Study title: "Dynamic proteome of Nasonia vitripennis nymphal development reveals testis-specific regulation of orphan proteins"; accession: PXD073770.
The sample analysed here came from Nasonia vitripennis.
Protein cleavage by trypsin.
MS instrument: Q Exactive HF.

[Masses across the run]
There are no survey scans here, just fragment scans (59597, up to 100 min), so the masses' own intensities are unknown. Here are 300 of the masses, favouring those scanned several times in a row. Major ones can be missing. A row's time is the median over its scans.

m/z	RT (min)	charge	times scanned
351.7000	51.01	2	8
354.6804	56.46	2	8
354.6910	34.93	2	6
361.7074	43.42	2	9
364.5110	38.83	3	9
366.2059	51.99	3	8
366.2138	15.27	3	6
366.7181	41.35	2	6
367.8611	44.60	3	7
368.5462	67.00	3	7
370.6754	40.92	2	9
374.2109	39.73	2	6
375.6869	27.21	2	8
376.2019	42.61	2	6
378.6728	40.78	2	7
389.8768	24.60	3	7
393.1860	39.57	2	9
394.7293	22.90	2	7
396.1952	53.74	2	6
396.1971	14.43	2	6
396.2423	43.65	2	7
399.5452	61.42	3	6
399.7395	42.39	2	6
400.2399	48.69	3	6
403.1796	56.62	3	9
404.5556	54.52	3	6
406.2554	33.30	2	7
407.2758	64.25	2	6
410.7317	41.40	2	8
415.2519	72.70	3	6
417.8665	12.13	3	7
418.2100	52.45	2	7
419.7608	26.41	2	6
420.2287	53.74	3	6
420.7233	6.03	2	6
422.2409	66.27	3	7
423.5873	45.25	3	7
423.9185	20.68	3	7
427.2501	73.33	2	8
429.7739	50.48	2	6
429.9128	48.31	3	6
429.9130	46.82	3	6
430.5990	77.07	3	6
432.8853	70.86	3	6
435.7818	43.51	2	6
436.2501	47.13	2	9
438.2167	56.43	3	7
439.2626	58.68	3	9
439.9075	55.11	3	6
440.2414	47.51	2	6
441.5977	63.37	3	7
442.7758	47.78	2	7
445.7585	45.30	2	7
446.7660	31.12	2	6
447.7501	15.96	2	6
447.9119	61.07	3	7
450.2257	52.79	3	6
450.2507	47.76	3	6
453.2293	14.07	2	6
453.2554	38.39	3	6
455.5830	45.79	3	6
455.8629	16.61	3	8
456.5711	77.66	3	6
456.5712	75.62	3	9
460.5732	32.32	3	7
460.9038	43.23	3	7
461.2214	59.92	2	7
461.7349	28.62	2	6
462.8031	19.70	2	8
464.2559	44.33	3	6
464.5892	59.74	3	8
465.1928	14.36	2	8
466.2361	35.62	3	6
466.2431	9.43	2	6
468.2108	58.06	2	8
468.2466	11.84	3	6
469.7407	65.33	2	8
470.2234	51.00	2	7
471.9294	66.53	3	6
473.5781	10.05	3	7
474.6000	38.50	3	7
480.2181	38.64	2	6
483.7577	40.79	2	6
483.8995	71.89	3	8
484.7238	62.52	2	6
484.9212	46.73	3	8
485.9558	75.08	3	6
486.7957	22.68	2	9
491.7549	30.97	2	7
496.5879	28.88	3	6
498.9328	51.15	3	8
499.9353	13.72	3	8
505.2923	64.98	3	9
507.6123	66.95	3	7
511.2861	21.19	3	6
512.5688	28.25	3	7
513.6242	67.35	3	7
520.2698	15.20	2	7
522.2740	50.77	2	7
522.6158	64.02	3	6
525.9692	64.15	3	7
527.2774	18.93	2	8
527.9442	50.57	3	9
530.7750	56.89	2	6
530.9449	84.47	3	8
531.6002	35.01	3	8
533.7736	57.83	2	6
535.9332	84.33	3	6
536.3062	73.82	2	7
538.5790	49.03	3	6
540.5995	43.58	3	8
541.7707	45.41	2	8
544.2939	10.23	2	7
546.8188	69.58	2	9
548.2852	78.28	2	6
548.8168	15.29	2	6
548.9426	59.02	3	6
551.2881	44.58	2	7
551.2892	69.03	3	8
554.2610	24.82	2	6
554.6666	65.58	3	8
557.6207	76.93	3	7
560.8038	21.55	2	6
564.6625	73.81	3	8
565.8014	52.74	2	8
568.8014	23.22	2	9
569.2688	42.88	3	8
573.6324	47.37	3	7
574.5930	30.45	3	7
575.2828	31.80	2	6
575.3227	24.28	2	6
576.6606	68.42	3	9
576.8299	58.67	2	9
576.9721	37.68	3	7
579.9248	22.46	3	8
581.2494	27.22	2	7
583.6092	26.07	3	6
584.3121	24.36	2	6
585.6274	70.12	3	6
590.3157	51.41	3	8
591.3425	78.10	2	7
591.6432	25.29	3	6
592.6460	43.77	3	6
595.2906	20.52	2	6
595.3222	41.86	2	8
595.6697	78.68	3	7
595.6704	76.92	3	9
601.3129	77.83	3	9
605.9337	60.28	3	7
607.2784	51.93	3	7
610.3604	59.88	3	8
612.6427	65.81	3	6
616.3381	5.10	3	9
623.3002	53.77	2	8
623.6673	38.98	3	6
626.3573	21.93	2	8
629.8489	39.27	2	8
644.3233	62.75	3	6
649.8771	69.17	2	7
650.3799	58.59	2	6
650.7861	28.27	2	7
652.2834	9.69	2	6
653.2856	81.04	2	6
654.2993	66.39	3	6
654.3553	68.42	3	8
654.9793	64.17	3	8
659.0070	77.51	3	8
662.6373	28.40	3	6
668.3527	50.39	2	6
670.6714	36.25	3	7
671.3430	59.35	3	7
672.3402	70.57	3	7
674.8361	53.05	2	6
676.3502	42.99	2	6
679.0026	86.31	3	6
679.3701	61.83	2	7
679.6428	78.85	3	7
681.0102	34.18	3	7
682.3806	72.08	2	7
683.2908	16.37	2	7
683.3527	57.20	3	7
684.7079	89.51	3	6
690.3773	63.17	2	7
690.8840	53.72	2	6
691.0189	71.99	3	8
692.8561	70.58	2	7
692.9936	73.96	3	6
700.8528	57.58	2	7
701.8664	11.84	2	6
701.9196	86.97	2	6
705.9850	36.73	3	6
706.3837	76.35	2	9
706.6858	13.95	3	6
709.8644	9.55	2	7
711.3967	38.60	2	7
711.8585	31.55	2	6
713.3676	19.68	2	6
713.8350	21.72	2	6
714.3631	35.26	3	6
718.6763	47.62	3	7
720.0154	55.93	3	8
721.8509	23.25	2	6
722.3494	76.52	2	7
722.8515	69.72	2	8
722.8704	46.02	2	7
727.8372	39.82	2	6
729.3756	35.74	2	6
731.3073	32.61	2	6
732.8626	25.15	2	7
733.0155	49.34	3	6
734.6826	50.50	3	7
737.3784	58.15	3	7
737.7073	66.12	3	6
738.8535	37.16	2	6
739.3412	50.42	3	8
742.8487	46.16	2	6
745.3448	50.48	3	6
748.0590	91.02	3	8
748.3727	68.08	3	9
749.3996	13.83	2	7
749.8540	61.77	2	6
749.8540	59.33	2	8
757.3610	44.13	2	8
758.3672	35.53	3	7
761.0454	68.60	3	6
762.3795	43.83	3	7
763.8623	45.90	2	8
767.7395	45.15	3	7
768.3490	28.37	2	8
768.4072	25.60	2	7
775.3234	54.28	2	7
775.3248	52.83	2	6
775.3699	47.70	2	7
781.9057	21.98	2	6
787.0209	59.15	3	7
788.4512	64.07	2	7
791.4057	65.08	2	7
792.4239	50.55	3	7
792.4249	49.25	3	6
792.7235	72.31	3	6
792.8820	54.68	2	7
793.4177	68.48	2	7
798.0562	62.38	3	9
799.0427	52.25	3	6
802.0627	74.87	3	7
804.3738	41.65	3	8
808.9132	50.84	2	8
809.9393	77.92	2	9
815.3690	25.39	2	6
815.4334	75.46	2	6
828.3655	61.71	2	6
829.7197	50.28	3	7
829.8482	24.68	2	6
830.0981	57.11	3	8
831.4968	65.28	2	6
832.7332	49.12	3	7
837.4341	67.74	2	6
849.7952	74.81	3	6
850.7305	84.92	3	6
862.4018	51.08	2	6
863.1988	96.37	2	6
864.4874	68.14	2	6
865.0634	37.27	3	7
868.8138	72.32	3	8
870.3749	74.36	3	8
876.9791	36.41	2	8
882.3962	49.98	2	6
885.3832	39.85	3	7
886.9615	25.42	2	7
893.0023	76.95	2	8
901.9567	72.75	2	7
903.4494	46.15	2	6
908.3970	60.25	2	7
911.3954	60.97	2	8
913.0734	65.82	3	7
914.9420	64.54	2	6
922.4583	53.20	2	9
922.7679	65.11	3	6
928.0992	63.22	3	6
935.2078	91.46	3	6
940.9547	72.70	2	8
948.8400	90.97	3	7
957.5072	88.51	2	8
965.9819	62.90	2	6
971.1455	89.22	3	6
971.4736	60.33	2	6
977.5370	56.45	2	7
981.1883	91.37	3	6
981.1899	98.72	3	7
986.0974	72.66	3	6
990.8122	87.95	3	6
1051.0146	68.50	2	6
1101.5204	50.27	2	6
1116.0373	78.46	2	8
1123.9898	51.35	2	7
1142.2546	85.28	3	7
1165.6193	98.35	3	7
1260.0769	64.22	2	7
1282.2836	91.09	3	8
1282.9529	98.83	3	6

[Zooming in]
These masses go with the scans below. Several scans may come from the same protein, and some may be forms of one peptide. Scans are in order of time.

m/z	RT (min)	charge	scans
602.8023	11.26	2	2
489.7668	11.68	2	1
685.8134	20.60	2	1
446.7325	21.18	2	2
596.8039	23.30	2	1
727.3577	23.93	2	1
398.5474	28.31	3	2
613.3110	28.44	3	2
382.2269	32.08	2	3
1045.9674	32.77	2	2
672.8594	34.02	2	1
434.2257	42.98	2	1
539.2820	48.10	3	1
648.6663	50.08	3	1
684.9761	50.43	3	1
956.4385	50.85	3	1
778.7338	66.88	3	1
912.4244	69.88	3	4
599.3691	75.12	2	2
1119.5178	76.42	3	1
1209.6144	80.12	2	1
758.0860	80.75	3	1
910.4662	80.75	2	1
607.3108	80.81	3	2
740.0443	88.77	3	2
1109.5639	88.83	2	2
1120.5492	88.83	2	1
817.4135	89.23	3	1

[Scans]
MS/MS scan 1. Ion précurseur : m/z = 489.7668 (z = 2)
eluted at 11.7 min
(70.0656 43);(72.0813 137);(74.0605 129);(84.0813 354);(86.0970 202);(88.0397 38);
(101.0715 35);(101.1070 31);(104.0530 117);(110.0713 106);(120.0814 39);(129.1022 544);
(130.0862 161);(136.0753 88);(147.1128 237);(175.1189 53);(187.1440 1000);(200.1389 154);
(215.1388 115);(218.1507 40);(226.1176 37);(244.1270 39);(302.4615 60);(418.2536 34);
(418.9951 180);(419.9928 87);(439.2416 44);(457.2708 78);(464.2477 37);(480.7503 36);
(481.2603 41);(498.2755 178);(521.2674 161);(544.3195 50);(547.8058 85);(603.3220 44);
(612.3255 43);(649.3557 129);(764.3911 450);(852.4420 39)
Annotation:
- 147.11: y_1 +K
- 464.25: y_4 +PGY
- 521.27: y_5 +G
- 649.36: y_6 +K
- 764.39: y_7 +D
- 439.24: y_8^2 +I
- 215.14: b_2 +TI
- 612.33: b_6
- 129.10: y_1-H2O
- 130.09: y_1-NH3
- 74.06: a_1
- 187.14: a_2
- 481.26: prec-NH3^2
- 244.13: internal DK
- 70.07: immonium P
- 84.08: immonium K-NH3
- 86.10: immonium L/I
- 88.04: immonium D
- 101.11: immonium K
- 136.08: immonium Y
Candidate peptides:
#1 TIDKGPGYK - very strong

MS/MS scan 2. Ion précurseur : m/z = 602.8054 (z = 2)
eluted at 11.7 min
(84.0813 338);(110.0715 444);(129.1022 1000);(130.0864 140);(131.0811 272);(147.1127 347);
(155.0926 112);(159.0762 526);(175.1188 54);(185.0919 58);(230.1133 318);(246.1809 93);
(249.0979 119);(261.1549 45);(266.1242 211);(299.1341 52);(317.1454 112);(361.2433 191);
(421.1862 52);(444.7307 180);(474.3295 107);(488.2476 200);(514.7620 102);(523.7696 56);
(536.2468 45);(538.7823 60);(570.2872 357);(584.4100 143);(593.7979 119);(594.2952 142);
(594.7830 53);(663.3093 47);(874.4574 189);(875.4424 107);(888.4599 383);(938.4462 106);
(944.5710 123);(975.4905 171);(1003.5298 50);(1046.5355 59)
Annotation:
- 147.11: y_1 +K
- 261.15: y_2 +N
- 421.19: y_3 +C[Carbamidomethyl]
- 663.31: y_5 +LE
- 888.46: y_7 +PK
- 444.73: y_7^2
- 975.49: y_8 +S
- 488.25: y_8^2
- 1046.54: y_9 +A
- 523.77: y_9^2
- 159.08: b_2 +SA
- 230.11: b_3 +A
- 317.15: b_4 +S
- 129.10: y_1-H2O
- 130.09: y_1-NH3
- 514.76: y_9-H2O^2
- 299.13: b_4-H2O
- 131.08: a_2
- 593.80: prec-H2O^2
- 594.30: prec-NH3^2
- 185.09: internal SP
- 84.08: immonium K-NH3
Candidate peptides:
#1 SAASPKLEC[Carbamidomethyl]NK - very strong

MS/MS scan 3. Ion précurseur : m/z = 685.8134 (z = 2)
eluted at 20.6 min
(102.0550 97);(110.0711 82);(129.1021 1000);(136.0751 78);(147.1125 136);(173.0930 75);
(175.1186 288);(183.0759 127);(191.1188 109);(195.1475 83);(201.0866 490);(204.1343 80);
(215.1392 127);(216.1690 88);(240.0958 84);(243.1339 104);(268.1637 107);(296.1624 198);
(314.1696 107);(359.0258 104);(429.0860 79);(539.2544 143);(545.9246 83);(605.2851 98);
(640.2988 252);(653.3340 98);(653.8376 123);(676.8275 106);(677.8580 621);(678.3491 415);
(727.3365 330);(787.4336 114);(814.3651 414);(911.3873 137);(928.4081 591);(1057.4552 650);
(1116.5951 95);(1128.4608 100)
Annotation:
- 175.12: y_1 +R
- 539.25: y_4 +YNS
- 640.30: y_5 +T
- 727.34: y_6 +S
- 814.37: y_7 +S
- 928.41: y_8 +N
- 1057.46: y_9 +E
- 201.09: b_2 +EA
- 314.17: b_3 +I
- 911.39: y_8-NH3
- 183.08: b_2-H2O
- 296.16: b_3-H2O
- 102.06: a_1
- 173.09: a_2
- 215.14: internal IE-CO
- 243.13: internal IE
- 136.08: immonium Y
Candidate peptides:
#1 EAIENSSTYNSR - very strong

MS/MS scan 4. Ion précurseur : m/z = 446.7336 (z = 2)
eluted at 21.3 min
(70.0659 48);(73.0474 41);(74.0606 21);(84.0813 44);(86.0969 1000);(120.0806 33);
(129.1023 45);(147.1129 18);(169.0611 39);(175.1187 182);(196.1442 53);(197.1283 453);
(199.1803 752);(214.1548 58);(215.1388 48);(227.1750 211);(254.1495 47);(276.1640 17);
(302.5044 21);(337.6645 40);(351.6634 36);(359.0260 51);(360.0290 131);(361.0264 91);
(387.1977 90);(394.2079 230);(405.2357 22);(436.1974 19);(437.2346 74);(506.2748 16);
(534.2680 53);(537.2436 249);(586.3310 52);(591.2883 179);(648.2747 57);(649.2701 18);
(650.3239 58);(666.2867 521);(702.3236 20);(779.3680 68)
Annotation:
- 175.12: y_1 +R
- 276.16: y_2 +T
- 436.20: y_3 +C[Carbamidomethyl]
- 537.24: y_4 +T
- 666.29: y_5 +E
- 779.37: y_6 +L
- 227.18: b_2 +LL
- 648.27: y_5-H2O
- 199.18: a_2
- 74.06: immonium T
- 86.10: immonium L/I
Candidate peptides:
#1 LLETC[Carbamidomethyl]TR - very strong

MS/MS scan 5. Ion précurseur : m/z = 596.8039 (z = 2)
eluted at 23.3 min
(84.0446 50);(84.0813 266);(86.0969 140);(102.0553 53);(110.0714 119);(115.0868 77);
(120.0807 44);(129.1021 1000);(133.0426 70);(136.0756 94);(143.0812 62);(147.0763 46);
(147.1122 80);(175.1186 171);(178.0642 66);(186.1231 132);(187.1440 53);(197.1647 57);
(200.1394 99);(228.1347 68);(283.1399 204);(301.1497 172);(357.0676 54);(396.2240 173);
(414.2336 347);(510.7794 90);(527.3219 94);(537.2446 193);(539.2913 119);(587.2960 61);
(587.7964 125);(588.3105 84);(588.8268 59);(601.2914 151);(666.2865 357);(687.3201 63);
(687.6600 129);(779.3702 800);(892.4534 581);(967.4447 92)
Against scan 4, the neutral mass is about 300.14 Da heavier. Recurring here: that scan's y_1, y_4, y_5 and y_6. Moved by the same mass: that scan's b_2 to 527.32 (b_5 here).
Annotation:
- 175.12: y_1 +R
- 537.24: y_4 +TC[Carbamidomethyl]T
- 666.29: y_5 +E
- 779.37: y_6 +L
- 892.45: y_7 +L
- 510.78: y_8^2 +K
- 539.29: y_9^2 +G
- 301.15: b_3 +DGK
- 414.23: b_4 +L
- 527.32: b_5 +L
- 283.14: b_3-H2O
- 396.22: b_4-H2O
- 587.80: prec-H2O^2
- 186.12: internal GK
- 84.04: immonium E-H2O
- 84.08: immonium K-NH3
- 86.10: immonium L/I
- 102.06: immonium E
- 133.04: immonium C(cam)
Candidate peptides:
#1 DGKLLETC[Carbamidomethyl]TR - very strong

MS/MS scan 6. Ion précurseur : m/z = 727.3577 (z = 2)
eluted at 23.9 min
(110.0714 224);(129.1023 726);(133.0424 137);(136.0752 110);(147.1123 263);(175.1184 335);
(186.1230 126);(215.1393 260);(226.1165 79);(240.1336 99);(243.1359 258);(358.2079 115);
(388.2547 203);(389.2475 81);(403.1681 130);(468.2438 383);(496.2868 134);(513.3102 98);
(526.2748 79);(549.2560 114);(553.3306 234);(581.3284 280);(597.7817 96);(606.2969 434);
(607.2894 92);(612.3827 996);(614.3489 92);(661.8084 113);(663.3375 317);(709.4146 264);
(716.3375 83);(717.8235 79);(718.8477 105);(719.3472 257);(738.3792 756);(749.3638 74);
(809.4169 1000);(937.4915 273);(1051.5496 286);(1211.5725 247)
Annotation:
- 175.12: y_1 +R
- 389.25: y_3 +TI
- 738.38: y_6 +GYE
- 809.42: y_7 +A
- 937.49: y_8 +K
- 1051.55: y_9 +N
- 526.27: y_9^2
- 1211.57: y_10 +C[Carbamidomethyl]
- 606.30: y_10^2
- 243.14: b_2 +LE
- 403.17: b_3 +C[Carbamidomethyl]
- 716.34: b_6 +NKA
- 663.34: y_5-H2O
- 597.78: y_10-NH3^2
- 661.81: y_11-H2O^2
- 215.14: a_2
- 718.85: prec-NH3^2
- 133.04: immonium C(cam)
- 136.08: immonium Y
Candidate peptides:
#1 LEC[Carbamidomethyl]NKAGYETIR - very strong

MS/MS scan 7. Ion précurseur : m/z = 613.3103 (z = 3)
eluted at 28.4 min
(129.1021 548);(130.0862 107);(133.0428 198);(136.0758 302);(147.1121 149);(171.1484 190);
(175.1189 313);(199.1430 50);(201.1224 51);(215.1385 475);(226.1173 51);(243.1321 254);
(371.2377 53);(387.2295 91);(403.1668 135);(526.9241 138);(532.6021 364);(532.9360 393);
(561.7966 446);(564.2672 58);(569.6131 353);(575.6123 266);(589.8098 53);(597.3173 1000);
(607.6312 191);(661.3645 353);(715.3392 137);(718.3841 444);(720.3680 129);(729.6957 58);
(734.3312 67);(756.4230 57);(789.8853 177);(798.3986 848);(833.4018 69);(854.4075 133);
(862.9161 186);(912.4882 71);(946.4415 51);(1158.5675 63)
Against scan 6, the neutral mass is about 384.21 Da heavier. Shared peaks include that scan's b_2, b_3 and y_1. Moved by the same mass, divided by the ion's charge: that scan's y_9^2 to 718.38 (y_12^2 here), y_10^2 to 798.40 (y_13^2 here).
Annotation:
- 175.12: y_1 +R
- 387.23: y_6^2
- 561.80: y_9^2 +GYE
- 597.32: y_10^2 +A
- 661.36: y_11^2 +K
- 718.38: y_12^2 +N
- 798.40: y_13^2 +C[Carbamidomethyl]
- 532.60: y_13^3
- 862.92: y_14^2 +E
- 575.61: y_14^3
- 243.13: b_2 +LE
- 403.17: b_3 +C[Carbamidomethyl]
- 756.42: y_6-NH3
- 789.89: y_13-NH3^2
- 854.41: y_14-NH3^2
- 215.14: a_2
- 607.63: prec-NH3^3
- 371.24: internal TIR
- 133.04: immonium C(cam)
- 136.08: immonium Y
- 532.94: y_13^3+i
Candidate peptides:
#1 LEC[Carbamidomethyl]NKAGYETIRVER - very strong

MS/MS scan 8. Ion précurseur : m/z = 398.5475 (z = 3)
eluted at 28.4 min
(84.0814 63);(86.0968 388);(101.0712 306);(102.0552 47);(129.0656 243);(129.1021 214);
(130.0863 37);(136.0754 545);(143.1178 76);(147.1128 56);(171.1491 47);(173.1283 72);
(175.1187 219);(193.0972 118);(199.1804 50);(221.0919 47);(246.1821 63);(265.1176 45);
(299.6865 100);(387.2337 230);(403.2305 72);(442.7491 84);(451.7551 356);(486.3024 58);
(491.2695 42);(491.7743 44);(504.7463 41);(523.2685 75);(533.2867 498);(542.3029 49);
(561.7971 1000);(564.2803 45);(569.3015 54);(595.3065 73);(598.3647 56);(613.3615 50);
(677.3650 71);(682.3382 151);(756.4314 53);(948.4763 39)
Against scan 7, this peptide measures about 644.29 Da lighter. Recurring here: that scan's y_1, y_6^2 and y_9^2.
Annotation:
- 175.12: y_1 +R
- 403.23: y_3 +VE
- 387.23: y_6^2 +TIR
- 451.76: y_7^2 +E
- 533.29: y_8^2 +Y
- 561.80: y_9^2 +G
- 129.07: b_2 +AG
- 542.30: y_4-NH3
- 756.43: y_6-NH3
- 442.75: y_7-H2O^2
- 101.07: a_2
- 193.10: internal GY-CO
- 221.09: internal GY
- 86.10: immonium L/I
- 102.06: immonium E
- 136.08: immonium Y
Candidate peptides:
#1 AGYETIRVER - very strong

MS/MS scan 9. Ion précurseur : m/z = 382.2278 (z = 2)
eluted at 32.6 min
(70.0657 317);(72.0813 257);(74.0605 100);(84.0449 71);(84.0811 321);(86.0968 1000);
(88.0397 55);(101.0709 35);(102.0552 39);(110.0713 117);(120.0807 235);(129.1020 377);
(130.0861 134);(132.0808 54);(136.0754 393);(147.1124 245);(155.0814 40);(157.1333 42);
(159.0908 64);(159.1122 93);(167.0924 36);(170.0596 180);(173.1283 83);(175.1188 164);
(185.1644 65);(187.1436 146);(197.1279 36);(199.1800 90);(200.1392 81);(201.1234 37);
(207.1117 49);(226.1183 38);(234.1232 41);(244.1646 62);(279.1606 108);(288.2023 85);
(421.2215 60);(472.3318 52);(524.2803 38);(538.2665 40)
Annotation: none made
Candidate peptides: none found

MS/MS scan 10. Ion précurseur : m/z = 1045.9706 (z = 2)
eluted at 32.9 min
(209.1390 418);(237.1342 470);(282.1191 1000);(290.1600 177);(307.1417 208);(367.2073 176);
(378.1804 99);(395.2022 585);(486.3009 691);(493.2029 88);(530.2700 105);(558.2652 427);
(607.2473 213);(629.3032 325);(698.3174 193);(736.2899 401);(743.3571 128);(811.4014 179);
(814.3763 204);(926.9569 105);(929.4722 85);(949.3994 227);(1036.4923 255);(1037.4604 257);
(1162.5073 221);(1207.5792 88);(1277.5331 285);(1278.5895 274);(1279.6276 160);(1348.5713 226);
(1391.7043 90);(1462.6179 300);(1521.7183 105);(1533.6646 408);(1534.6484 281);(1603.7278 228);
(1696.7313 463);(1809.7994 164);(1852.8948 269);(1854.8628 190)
Annotation:
- 307.14: y_2 +C[Carbamidomethyl]K
- 378.18: y_3 +A
- 493.20: y_4 +D
- 607.25: y_5 +N
- 736.29: y_6 +E
- 949.40: y_8 +NV
- 1162.51: y_10 +NV
- 1277.53: y_11 +D
- 1348.57: y_12 +A
- 1462.62: y_13 +N
- 1533.66: y_14 +A
- 1696.73: y_15 +Y
- 1809.80: y_16 +L
- 282.12: b_3 +SGH
- 395.20: b_4 +L
- 558.27: b_5 +Y
- 629.30: b_6 +A
- 814.38: b_8 +NA
- 367.21: a_4
- 530.27: a_5
- 1037.46: prec-NH3^2
Candidate peptides:
#1 SGHLYANADNVNVENDAC[Carbamidomethyl]K - strong

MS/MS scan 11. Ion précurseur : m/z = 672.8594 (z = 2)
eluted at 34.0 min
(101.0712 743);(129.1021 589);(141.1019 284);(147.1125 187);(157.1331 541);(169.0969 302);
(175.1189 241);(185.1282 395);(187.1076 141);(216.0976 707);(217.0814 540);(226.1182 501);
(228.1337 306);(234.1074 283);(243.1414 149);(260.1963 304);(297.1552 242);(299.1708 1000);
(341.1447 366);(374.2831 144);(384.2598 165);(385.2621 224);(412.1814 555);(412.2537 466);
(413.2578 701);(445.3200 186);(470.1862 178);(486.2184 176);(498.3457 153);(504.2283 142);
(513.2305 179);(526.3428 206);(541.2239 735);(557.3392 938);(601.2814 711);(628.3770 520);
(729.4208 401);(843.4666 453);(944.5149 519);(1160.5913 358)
Annotation:
- 175.12: y_1 +R
- 557.34: y_5
- 628.38: y_6 +A
- 729.42: y_7 +T
- 843.47: y_8 +N
- 944.51: y_9 +T
- 1160.59: y_11 +SE
- 185.13: b_2 +AL
- 157.13: a_2
Candidate peptides:
#1 ALSETNTAPSVVR - very strong

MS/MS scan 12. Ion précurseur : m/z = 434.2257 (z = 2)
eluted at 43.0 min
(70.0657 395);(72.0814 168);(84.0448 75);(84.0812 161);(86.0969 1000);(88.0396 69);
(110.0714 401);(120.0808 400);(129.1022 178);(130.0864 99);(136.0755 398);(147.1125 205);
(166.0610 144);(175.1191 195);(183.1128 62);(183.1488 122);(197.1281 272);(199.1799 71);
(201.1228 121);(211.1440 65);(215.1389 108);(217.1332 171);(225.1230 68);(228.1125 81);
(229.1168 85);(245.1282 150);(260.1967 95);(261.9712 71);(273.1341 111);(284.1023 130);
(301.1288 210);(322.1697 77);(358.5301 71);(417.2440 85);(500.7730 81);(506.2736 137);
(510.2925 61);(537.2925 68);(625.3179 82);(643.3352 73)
Annotation:
- 147.11: y_1 +K
- 260.20: y_2 +L
- 510.29: y_4 +SY
- 625.32: y_5 +D
- 129.10: y_1-H2O
- 130.09: y_1-NH3
- 225.12: b_2-H2O
- 215.14: a_2
- 84.04: immonium E-H2O
- 84.08: immonium K-NH3
- 86.10: immonium L/I
- 88.04: immonium D
- 136.08: immonium Y
Candidate peptides:
#1 ELDSYLK - very strong

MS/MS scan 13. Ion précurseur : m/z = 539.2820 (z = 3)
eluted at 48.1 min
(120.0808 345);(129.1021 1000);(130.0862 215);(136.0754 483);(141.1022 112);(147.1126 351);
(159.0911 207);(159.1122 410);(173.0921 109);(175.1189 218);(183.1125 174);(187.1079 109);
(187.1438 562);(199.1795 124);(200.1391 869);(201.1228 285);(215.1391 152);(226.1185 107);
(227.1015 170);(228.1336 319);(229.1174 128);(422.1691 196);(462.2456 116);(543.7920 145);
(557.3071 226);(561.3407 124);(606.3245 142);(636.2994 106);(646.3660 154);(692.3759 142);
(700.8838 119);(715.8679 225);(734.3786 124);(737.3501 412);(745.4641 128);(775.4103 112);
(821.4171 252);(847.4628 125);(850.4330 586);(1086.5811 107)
Annotation:
- 175.12: y_1 +R
- 462.25: y_3 +TW
- 646.37: y_5 +AL
- 775.41: y_6 +E
- 821.42: b_8-H2O
- 159.09: immonium W
Candidate peptides:
#1 AAPEIDNKEALTWR picked at isotope +2 - moderate

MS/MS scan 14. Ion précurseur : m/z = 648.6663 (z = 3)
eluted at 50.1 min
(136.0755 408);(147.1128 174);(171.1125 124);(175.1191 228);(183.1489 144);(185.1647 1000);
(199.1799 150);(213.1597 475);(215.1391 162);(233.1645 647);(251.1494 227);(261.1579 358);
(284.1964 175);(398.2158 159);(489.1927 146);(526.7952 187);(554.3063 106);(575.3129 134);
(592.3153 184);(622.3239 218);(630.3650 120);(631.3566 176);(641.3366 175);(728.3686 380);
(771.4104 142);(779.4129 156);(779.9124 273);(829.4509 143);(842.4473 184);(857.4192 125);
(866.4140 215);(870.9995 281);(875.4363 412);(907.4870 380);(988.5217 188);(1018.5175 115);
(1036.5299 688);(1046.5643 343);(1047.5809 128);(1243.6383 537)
Annotation:
- 147.11: y_1 +K
- 261.16: y_2 +N
- 398.22: y_3 +H
- 554.31: y_5 +GV
- 641.34: y_6 +S
- 728.37: y_7 +S
- 875.44: y_8 +F
- 988.52: y_9 +L
- 1243.64: y_12 +PSA
- 622.32: y_12^2
- 866.41: y_17^2
- 213.16: b_2 +VI
- 284.20: b_3 +A
- 857.42: y_8-H2O
- 185.16: a_2
Candidate peptides:
#1 VIATDNSPSALFSSGVHNK - very strong

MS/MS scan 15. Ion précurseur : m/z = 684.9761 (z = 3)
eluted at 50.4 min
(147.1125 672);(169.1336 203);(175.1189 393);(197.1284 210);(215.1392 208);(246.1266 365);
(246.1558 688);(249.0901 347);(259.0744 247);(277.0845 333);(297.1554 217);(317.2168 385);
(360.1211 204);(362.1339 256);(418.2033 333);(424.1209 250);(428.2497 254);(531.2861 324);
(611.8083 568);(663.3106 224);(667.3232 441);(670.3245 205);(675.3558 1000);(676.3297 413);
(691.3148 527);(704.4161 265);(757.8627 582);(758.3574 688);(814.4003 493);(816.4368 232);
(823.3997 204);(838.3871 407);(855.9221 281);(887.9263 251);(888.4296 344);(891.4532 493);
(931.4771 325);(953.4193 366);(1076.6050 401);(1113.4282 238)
Annotation:
- 175.12: y_1 +R
- 246.16: y_2 +A
- 418.20: y_4 +GD
- 531.29: y_5 +L
- 691.31: y_6 +C[Carbamidomethyl]
- 838.39: y_7 +F
- 953.42: y_8 +D
- 1113.43: y_9 +C[Carbamidomethyl]
- 297.16: internal PAQ
Candidate peptides:
#1 AKPAQPSPYC[Carbamidomethyl]DFC[Carbamidomethyl]LGDAR - strong

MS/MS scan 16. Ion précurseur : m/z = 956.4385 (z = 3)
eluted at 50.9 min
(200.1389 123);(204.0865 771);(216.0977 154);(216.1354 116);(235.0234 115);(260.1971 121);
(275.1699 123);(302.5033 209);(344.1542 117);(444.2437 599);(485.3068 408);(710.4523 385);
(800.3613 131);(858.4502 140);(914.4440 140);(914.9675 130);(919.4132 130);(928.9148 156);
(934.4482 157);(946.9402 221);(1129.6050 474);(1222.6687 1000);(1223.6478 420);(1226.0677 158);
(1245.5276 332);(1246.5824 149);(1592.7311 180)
Annotation: none made
Candidate peptides: unassigned

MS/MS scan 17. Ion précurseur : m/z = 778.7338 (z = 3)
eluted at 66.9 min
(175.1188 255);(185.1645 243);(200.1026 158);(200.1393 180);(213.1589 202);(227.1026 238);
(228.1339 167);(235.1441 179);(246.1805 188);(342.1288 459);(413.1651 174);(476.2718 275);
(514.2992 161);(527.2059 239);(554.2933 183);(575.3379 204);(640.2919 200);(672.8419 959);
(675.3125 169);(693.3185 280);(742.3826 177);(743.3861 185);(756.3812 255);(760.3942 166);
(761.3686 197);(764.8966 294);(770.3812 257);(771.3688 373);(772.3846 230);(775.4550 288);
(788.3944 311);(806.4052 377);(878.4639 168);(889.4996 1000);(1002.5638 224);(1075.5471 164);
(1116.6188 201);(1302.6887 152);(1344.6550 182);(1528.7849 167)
Annotation:
- 246.18: y_2 +VK
- 476.27: y_4 +TE
- 575.34: y_5 +V
- 775.46: y_7 +SL
- 889.50: y_8 +N
- 1116.62: y_10 +NI
- 1302.69: y_12 +DA
- 1528.78: y_14 +PE
- 764.90: y_14^2
- 693.32: b_6
- 806.41: b_7 +I
- 756.38: y_14-NH3^2
- 675.31: b_6-H2O
- 788.39: b_7-H2O
- 771.37: b_14-H2O^2
- 185.16: internal LV-CO
- 200.14: internal KA
- 213.16: internal LV
- 227.10: internal PE
- 228.13: internal NI
- 342.13: internal PED
- 413.17: internal PEDA
- 527.21: internal PEDAN
- 640.29: internal PEDANI
Candidate peptides:
#1 EYKANSIPEDANINSLVTEVK - very strong

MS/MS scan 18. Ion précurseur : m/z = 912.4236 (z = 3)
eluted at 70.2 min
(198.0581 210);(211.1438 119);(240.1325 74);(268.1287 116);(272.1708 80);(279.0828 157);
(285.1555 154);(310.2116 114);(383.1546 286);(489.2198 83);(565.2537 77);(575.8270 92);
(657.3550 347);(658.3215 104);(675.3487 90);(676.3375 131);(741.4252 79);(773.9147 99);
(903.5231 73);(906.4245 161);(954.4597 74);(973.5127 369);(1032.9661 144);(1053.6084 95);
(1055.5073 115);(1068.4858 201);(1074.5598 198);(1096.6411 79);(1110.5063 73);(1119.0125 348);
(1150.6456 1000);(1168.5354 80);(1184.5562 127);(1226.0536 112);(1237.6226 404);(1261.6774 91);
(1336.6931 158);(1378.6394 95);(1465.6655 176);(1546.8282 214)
Annotation:
- 954.46: y_7
- 1055.51: y_8 +T
- 1184.56: y_9 +E
- 1378.64: y_11 +GH
- 1465.67: y_12 +S
- 1032.97: y_17^2
- 1068.49: y_18^2 +A
- 1119.01: y_19^2 +T
- 1168.54: y_20^2 +V
- 1226.05: y_21^2 +D
- 285.16: b_3 +QGV
- 1110.51: y_19-NH3^2
- 268.13: b_3-NH3
- 383.15: b_4-NH3
- 906.42: prec-H2O^3
Candidate peptides:
#1 QGVDVTANQDEISGHETFQLEFDR - strong

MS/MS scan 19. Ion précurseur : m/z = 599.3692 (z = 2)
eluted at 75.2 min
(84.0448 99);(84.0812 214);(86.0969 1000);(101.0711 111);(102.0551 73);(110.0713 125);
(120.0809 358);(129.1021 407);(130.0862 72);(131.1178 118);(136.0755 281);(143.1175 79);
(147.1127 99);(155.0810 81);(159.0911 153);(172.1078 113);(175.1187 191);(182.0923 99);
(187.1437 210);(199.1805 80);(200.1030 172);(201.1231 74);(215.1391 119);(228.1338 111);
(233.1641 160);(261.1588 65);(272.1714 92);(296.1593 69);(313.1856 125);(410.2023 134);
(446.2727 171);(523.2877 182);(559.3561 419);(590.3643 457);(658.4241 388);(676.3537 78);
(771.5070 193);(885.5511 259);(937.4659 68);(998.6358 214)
Annotation:
- 175.12: y_1 +R
- 446.27: y_4 +SAI
- 559.36: y_5 +I
- 658.42: y_6 +V
- 771.51: y_7 +L
- 885.55: y_8 +N
- 998.64: y_9 +L
- 200.10: b_2 +QA
- 313.19: b_3 +L
- 182.09: b_2-H2O
- 296.16: b_3-NH3
- 410.20: b_4-NH3
- 523.29: b_5-NH3
- 101.07: a_1
- 172.11: a_2
- 590.36: prec-H2O^2
- 201.12: internal IS
- 228.13: internal LN
- 84.04: immonium Q-NH3
- 86.10: immonium L/I
Candidate peptides:
#1 QALNLVISAIR - very strong

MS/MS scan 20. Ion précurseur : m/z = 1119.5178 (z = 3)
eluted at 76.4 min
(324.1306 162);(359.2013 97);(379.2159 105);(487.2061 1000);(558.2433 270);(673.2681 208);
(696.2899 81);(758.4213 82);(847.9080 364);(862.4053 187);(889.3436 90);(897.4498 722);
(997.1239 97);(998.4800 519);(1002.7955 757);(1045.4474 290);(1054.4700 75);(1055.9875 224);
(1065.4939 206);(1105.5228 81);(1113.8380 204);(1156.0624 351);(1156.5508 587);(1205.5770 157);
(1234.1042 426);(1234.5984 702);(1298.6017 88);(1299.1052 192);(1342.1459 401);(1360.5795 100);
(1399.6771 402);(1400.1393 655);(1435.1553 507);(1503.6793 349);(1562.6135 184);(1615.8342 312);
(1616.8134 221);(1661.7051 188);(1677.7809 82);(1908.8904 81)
Annotation:
- 359.20: y_3 +PSR
- 379.22: y_6^2 +LRE
- 847.91: y_14^2
- 897.45: y_15^2 +V
- 1908.89: y_16 +D
- 998.48: y_17^2 +S
- 1055.99: y_18^2 +D
- 1105.52: y_19^2 +V
- 1156.06: y_20^2 +T
- 1205.58: y_21^2 +V
- 1234.10: y_22^2 +G
- 1298.60: y_23^2 +E
- 1342.15: y_24^2 +S
- 1399.68: y_25^2 +D
- 1435.16: y_26^2 +A
- 1503.68: y_27^2 +H
- 1002.80: y_27^3
- 487.21: b_3 +YWH
- 558.24: b_4 +A
- 673.27: b_5 +D
- 889.34: b_7 +SE
- 1045.45: b_9 +GV
- 1360.58: b_12 +TVD
- 1562.61: b_14 +SD
- 1661.71: b_15 +V
- 1677.78: y_14-NH3
- 324.13: internal HAD
- 1234.60: y_22^2+i
- 1299.11: y_23^2+i
Candidate peptides:
#1 YWHADSEGVTVDSDVPAC[Carbamidomethyl]GFYLELREPSR picked at isotope +1 - very strong

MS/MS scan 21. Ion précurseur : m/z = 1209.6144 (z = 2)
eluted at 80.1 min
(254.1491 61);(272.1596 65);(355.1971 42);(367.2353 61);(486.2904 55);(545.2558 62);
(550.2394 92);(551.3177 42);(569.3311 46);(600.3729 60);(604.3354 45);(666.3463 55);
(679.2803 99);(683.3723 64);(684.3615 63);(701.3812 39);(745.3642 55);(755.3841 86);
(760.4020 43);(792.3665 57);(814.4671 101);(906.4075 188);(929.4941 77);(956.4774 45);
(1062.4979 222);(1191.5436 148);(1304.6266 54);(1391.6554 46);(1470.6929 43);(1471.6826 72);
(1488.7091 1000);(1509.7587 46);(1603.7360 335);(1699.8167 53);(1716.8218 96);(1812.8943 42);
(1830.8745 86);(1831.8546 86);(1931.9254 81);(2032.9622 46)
Annotation: none made
Candidate peptides: unknown

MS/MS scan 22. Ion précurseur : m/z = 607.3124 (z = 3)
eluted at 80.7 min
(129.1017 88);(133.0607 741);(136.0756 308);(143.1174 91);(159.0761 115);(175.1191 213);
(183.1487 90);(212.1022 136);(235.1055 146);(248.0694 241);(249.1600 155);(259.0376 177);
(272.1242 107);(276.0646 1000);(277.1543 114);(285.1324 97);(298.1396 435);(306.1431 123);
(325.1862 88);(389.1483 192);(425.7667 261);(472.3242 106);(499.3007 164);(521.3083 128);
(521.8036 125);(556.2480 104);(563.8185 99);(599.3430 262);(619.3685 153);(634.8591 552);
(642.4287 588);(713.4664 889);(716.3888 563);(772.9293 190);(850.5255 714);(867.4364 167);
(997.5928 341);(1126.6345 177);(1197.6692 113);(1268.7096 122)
Annotation:
- 175.12: y_1 +R
- 472.32: y_4 +LAL
- 642.43: y_6 +GL
- 713.47: y_7 +A
- 850.53: y_8 +H
- 425.77: y_8^2
- 997.59: y_9 +F
- 499.30: y_9^2
- 1126.63: y_10 +E
- 563.82: y_10^2
- 1197.67: y_11 +A
- 599.34: y_11^2
- 1268.71: y_12 +A
- 634.86: y_12^2
- 716.39: y_13^2 +Y
- 772.93: y_14^2 +L
- 276.06: b_2 +DC[Carbamidomethyl]
- 389.15: b_3 +L
- 248.07: a_2
- 235.11: internal YA
- 249.16: internal LY-CO
- 272.12: internal AAE
- 277.15: internal LY
- 285.13: internal FH
- 306.14: internal YAA
- 136.08: immonium Y
Candidate peptides:
#1 DC[Carbamidomethyl]LYAAEFHAGLLALR - very strong

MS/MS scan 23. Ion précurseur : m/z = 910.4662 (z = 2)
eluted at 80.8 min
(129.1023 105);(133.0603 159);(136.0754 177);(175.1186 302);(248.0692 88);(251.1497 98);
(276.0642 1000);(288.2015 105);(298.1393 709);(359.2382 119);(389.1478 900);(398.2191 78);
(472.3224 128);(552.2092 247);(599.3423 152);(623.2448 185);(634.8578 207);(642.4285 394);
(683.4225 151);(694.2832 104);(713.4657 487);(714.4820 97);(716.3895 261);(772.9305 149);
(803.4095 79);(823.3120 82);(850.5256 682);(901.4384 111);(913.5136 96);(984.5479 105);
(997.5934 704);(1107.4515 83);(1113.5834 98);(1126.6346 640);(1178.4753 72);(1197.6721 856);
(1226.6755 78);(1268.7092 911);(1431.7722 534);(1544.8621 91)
Same neutral mass as scan 22, in a different charge state and at about the same time. The peaks in common include that scan's y_9, y_10, y_11, y_11^2, y_12, y_12^2, y_13^2 and y_14^2.
Annotation:
- 175.12: y_1 +R
- 288.20: y_2 +L
- 359.24: y_3 +A
- 472.32: y_4 +L
- 642.43: y_6 +GL
- 713.47: y_7 +A
- 850.53: y_8 +H
- 997.59: y_9 +F
- 1126.63: y_10 +E
- 1197.67: y_11 +A
- 599.34: y_11^2
- 1268.71: y_12 +A
- 634.86: y_12^2
- 1431.77: y_13 +Y
- 716.39: y_13^2
- 1544.86: y_14 +L
- 772.93: y_14^2
- 276.06: b_2 +DC[Carbamidomethyl]
- 389.15: b_3 +L
- 552.21: b_4 +Y
- 623.24: b_5 +A
- 694.28: b_6 +A
- 1107.45: b_9 +EFH
- 248.07: a_2
- 136.08: immonium Y
Candidate peptides:
#1 DC[Carbamidomethyl]LYAAEFHAGLLALR - very strong

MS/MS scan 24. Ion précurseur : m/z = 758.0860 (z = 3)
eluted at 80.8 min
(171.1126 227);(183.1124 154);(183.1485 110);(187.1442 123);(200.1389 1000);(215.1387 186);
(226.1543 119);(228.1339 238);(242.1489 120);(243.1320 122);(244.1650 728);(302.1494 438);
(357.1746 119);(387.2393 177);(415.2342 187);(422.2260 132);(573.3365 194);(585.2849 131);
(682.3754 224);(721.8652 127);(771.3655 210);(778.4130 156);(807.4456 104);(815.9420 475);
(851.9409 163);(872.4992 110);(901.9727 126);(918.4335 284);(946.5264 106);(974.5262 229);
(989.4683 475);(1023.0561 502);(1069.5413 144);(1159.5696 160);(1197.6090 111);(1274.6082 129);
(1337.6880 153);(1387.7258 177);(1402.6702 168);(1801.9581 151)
Annotation:
- 244.17: y_2 +PK
- 815.94: y_14^2
- 974.53: y_17^2 +GFL
- 1023.06: y_18^2 +P
- 682.38: y_18^3
- 228.13: b_2 +NI
- 226.15: y_2-H2O
- 200.14: a_2
- 302.15: internal PGF
- 415.23: internal IPGF
Candidate peptides:
#1 NIPGFLPLSERDTQTLFVPK - strong

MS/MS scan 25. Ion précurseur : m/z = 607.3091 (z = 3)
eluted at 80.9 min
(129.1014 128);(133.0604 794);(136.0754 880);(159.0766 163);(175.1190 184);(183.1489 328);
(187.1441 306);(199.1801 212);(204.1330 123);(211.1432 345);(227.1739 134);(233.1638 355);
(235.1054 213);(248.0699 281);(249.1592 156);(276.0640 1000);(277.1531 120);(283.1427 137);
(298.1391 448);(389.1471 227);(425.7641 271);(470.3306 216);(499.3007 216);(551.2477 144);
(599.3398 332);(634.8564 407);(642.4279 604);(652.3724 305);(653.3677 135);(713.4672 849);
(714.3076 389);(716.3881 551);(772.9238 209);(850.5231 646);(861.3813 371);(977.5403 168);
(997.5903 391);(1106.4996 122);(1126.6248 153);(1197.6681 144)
The same precursor as scan 22 and at about the same time. The peaks in common include scan 22's y_9, y_9^2, y_10, y_11, y_11^2, y_12^2, y_13^2 and y_14^2.
Annotation:
- 175.12: y_1 +R
- 642.43: y_6
- 713.47: y_7 +A
- 850.52: y_8 +H
- 425.76: y_8^2
- 997.59: y_9 +F
- 499.30: y_9^2
- 1126.62: y_10 +E
- 1197.67: y_11 +A
- 599.34: y_11^2
- 634.86: y_12^2 +A
- 716.39: y_13^2 +Y
- 772.92: y_14^2 +L
- 276.06: b_2 +DC[Carbamidomethyl]
- 389.15: b_3 +L
- 248.07: a_2
- 199.18: internal LL-CO
- 227.17: internal LL
- 235.11: internal YA
- 249.16: internal LY-CO
- 277.15: internal LY
- 136.08: immonium Y
Candidate peptides:
#1 DC[Carbamidomethyl]LYAAEFHAGLLALR - very strong

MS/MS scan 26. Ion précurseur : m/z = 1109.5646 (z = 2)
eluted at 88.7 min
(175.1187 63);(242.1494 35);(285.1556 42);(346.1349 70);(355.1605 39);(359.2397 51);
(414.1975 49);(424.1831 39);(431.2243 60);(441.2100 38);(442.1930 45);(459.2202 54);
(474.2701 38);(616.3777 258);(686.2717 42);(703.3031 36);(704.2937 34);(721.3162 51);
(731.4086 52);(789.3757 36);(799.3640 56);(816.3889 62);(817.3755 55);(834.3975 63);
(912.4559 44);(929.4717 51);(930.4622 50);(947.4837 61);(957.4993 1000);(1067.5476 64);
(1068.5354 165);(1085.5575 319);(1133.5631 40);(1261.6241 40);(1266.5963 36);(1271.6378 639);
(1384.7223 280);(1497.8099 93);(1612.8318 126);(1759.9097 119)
Annotation:
- 175.12: y_1 +R
- 359.24: y_3 +AL
- 616.38: y_6 +GTV
- 731.41: y_7 +D
- 957.50: y_9 +PE
- 1085.56: y_10 +Q
- 1271.64: y_11 +W
- 1384.72: y_12 +L
- 1497.81: y_13 +L
- 1612.83: y_14 +D
- 1759.91: y_15 +F
- 346.13: b_4
- 459.22: b_5 +L
- 721.32: b_7 +FD
- 834.40: b_8 +L
- 947.48: b_9 +L
- 1133.56: b_10 +W
- 1261.62: b_11 +Q
- 1067.55: y_10-H2O
- 1068.54: y_10-NH3
- 441.21: b_5-H2O
- 442.19: b_5-NH3
- 703.30: b_7-H2O
- 704.29: b_7-NH3
- 816.39: b_8-H2O
- 817.38: b_8-NH3
- 929.47: b_9-H2O
- 930.46: b_9-NH3
- 431.22: a_5
- 285.16: internal NGL
- 355.16: internal QPE
Candidate peptides:
#1 SSNGLFDLLWQPEDGTVALR - very strong

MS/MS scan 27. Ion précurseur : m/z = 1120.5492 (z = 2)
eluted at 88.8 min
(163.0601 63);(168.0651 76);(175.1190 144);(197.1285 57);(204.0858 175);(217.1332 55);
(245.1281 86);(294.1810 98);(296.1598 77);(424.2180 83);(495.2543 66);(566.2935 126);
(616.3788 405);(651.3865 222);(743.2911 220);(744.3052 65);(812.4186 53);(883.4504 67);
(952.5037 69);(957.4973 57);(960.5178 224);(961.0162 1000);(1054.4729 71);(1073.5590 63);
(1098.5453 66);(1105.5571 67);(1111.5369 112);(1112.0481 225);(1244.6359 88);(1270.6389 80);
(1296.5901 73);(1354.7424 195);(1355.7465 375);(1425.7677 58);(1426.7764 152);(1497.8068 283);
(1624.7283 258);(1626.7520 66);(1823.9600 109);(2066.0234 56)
Annotation: none made
Candidate peptides: no confident match

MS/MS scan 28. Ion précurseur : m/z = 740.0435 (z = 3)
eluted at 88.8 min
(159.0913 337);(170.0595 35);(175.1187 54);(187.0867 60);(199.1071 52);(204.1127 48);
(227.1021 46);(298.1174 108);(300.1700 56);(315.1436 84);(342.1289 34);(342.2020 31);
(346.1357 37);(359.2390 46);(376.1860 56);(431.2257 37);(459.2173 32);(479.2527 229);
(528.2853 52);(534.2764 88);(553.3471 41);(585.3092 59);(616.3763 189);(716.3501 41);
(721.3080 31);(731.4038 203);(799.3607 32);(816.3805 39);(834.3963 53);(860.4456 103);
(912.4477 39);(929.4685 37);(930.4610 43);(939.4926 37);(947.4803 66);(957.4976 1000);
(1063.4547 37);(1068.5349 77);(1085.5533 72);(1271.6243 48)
Same neutral mass as scan 26, at another charge and at about the same time. Shared peaks include that scan's b_9, y_1, y_3, y_6, y_7, y_9, y_10 and y_11.
Annotation:
- 175.12: y_1 +R
- 359.24: y_3 +AL
- 616.38: y_6 +GTV
- 731.40: y_7 +D
- 860.45: y_8 +E
- 957.50: y_9 +P
- 479.25: y_9^2
- 1085.55: y_10 +Q
- 1271.62: y_11 +W
- 346.14: b_4
- 459.22: b_5 +L
- 721.31: b_7 +FD
- 834.40: b_8 +L
- 947.48: b_9 +L
- 939.49: y_9-H2O
- 1068.53: y_10-NH3
- 534.28: y_10-H2O^2
- 816.38: b_8-H2O
- 929.47: b_9-H2O
- 930.46: b_9-NH3
- 431.23: a_5
- 199.11: internal PE-CO
- 227.10: internal PE
- 300.17: internal LW
- 315.14: internal WQ
- 342.13: internal PED
- 342.20: internal DLL
- 376.19: internal LFD
- 159.09: immonium W
Candidate peptides:
#1 SSNGLFDLLWQPEDGTVALR - very strong

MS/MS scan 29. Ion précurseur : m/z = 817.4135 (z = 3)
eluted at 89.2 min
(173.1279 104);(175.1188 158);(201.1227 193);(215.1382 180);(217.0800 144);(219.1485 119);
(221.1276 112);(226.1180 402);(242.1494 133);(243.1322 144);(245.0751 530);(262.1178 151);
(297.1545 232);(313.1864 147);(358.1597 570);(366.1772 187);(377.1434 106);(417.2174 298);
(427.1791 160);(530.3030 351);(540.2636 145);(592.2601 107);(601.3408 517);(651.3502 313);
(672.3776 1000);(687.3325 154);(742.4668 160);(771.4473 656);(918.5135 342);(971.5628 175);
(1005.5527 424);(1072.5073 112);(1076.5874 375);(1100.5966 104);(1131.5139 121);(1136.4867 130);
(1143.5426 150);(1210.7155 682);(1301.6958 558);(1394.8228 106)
Annotation:
- 175.12: y_1 +R
- 417.22: y_3 +NQ
- 530.30: y_4 +L
- 601.34: y_5 +A
- 672.38: y_6 +A
- 771.45: y_7 +V
- 918.51: y_8 +F
- 1005.55: y_9 +S
- 1076.59: y_10 +A
- 1301.70: y_12 +PQ
- 651.35: y_12^2
- 245.08: b_2 +DE
- 358.16: b_3 +L
- 592.26: b_5 +FS
- 687.33: b_6-H2O
- 1131.51: b_10-H2O
- 217.08: a_2
- 173.13: internal SL-CO
- 201.12: internal SL
- 215.14: internal EL-CO
- 226.12: internal PQ
- 242.15: internal VAA
- 243.13: internal EL
- 297.15: internal PQA
Candidate peptides:
#1 DELFSLEDSLPQASFVAALNQR - very strong

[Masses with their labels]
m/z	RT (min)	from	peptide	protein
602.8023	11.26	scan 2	SAASPKLEC[Carbamidomethyl]NK	Fascin-like domain-containing protein (A0A7M7G902)
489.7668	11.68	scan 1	TIDKGPGYK	DE-cadherin (A0A7M7QH77)
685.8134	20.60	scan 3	EAIENSSTYNSR	PHD-type domain-containing protein (A0A7M7QY44)
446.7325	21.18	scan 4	LLETC[Carbamidomethyl]TR	Fascin-like domain-containing protein (A0A7M7G902)
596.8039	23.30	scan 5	DGKLLETC[Carbamidomethyl]TR	Fascin-like domain-containing protein (A0A7M7G902)
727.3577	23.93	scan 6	LEC[Carbamidomethyl]NKAGYETIR	Fascin-like domain-containing protein (A0A7M7G902)
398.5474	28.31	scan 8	AGYETIRVER	Fascin-like domain-containing protein (A0A7M7G902)
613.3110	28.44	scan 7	LEC[Carbamidomethyl]NKAGYETIRVER	Fascin-like domain-containing protein (A0A7M7G902)
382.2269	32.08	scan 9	no label	-
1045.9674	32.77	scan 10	SGHLYANADNVNVENDAC[Carbamidomethyl]K	Fascin-like domain-containing protein (A0A7M7G902)
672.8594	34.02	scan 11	ALSETNTAPSVVR	CCR4-NOT transcription complex subunit 1 (A0A7M7LSC3)
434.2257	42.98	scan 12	ELDSYLK	CCR4-NOT transcription complex subunit 1 (A0A7M7LSC3)
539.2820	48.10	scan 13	AAPEIDNKEALTWR picked at isotope +2 (uncertain)	CCR4-NOT transcription complex subunit 1 (A0A7M7LSC3), if the peptide is right
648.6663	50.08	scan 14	VIATDNSPSALFSSGVHNK	DE-cadherin (A0A7M7QH77)
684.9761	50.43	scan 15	AKPAQPSPYC[Carbamidomethyl]DFC[Carbamidomethyl]LGDAR	PHD-type domain-containing protein (A0A7M7QY44)
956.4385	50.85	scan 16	no label	-
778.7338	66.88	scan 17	EYKANSIPEDANINSLVTEVK	DE-cadherin (A0A7M7QH77)
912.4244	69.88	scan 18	QGVDVTANQDEISGHETFQLEFDR	Fascin-like domain-containing protein (A0A7M7G902)
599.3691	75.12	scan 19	QALNLVISAIR	CCR4-NOT transcription complex subunit 1 (A0A7M7LSC3)
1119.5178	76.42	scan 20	YWHADSEGVTVDSDVPAC[Carbamidomethyl]GFYLELREPSR picked at isotope +1	Fascin-like domain-containing protein (A0A7M7G902)
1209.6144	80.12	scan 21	no label	-
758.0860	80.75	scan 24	NIPGFLPLSERDTQTLFVPK	CCR4-NOT transcription complex subunit 1 (A0A7M7LSC3)
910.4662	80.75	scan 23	DC[Carbamidomethyl]LYAAEFHAGLLALR	Fascin-like domain-containing protein (A0A7M7G902)
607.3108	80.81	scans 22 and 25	DC[Carbamidomethyl]LYAAEFHAGLLALR	Fascin-like domain-containing protein (A0A7M7G902)
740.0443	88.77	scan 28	SSNGLFDLLWQPEDGTVALR	Fascin-like domain-containing protein (A0A7M7G902)
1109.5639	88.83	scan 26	SSNGLFDLLWQPEDGTVALR	Fascin-like domain-containing protein (A0A7M7G902)
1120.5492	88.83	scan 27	no label	-
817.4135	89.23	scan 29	DELFSLEDSLPQASFVAALNQR	Fascin-like domain-containing protein (A0A7M7G902)

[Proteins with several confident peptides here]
- Scans 1, 14 and 17: 3 peptides of DE-cadherin (A0A7M7QH77). These scans cover residues 257-265, 485-503 and 526-546 of its 1512 residues.
- Scans 2, 4, 5, 6, 7, 8, 10, 18, 20, 22, 23, 25, 26, 28 and 29: 12 peptides of Fascin-like domain-containing protein (100120455, A0A7M7G902). These scans cover residues 215-240, 266-287, 293-316, 347-366, 378-396, 420-440 and 455-483 of its 517 residues.
- Scans 3 and 15: 2 peptides of PHD-type domain-containing protein (A0A7M7QY44). These scans cover residues 37-48 and 486-503 of its 604 residues.
- Scans 11, 12, 19 and 24: 4 peptides of CCR4-NOT transcription complex subunit 1 (A0A7M7LSC3). These scans cover residues 370-380, 1614-1633, 1987-1999 and 2250-2256 of its 2448 residues. Scan 13 may belong here too.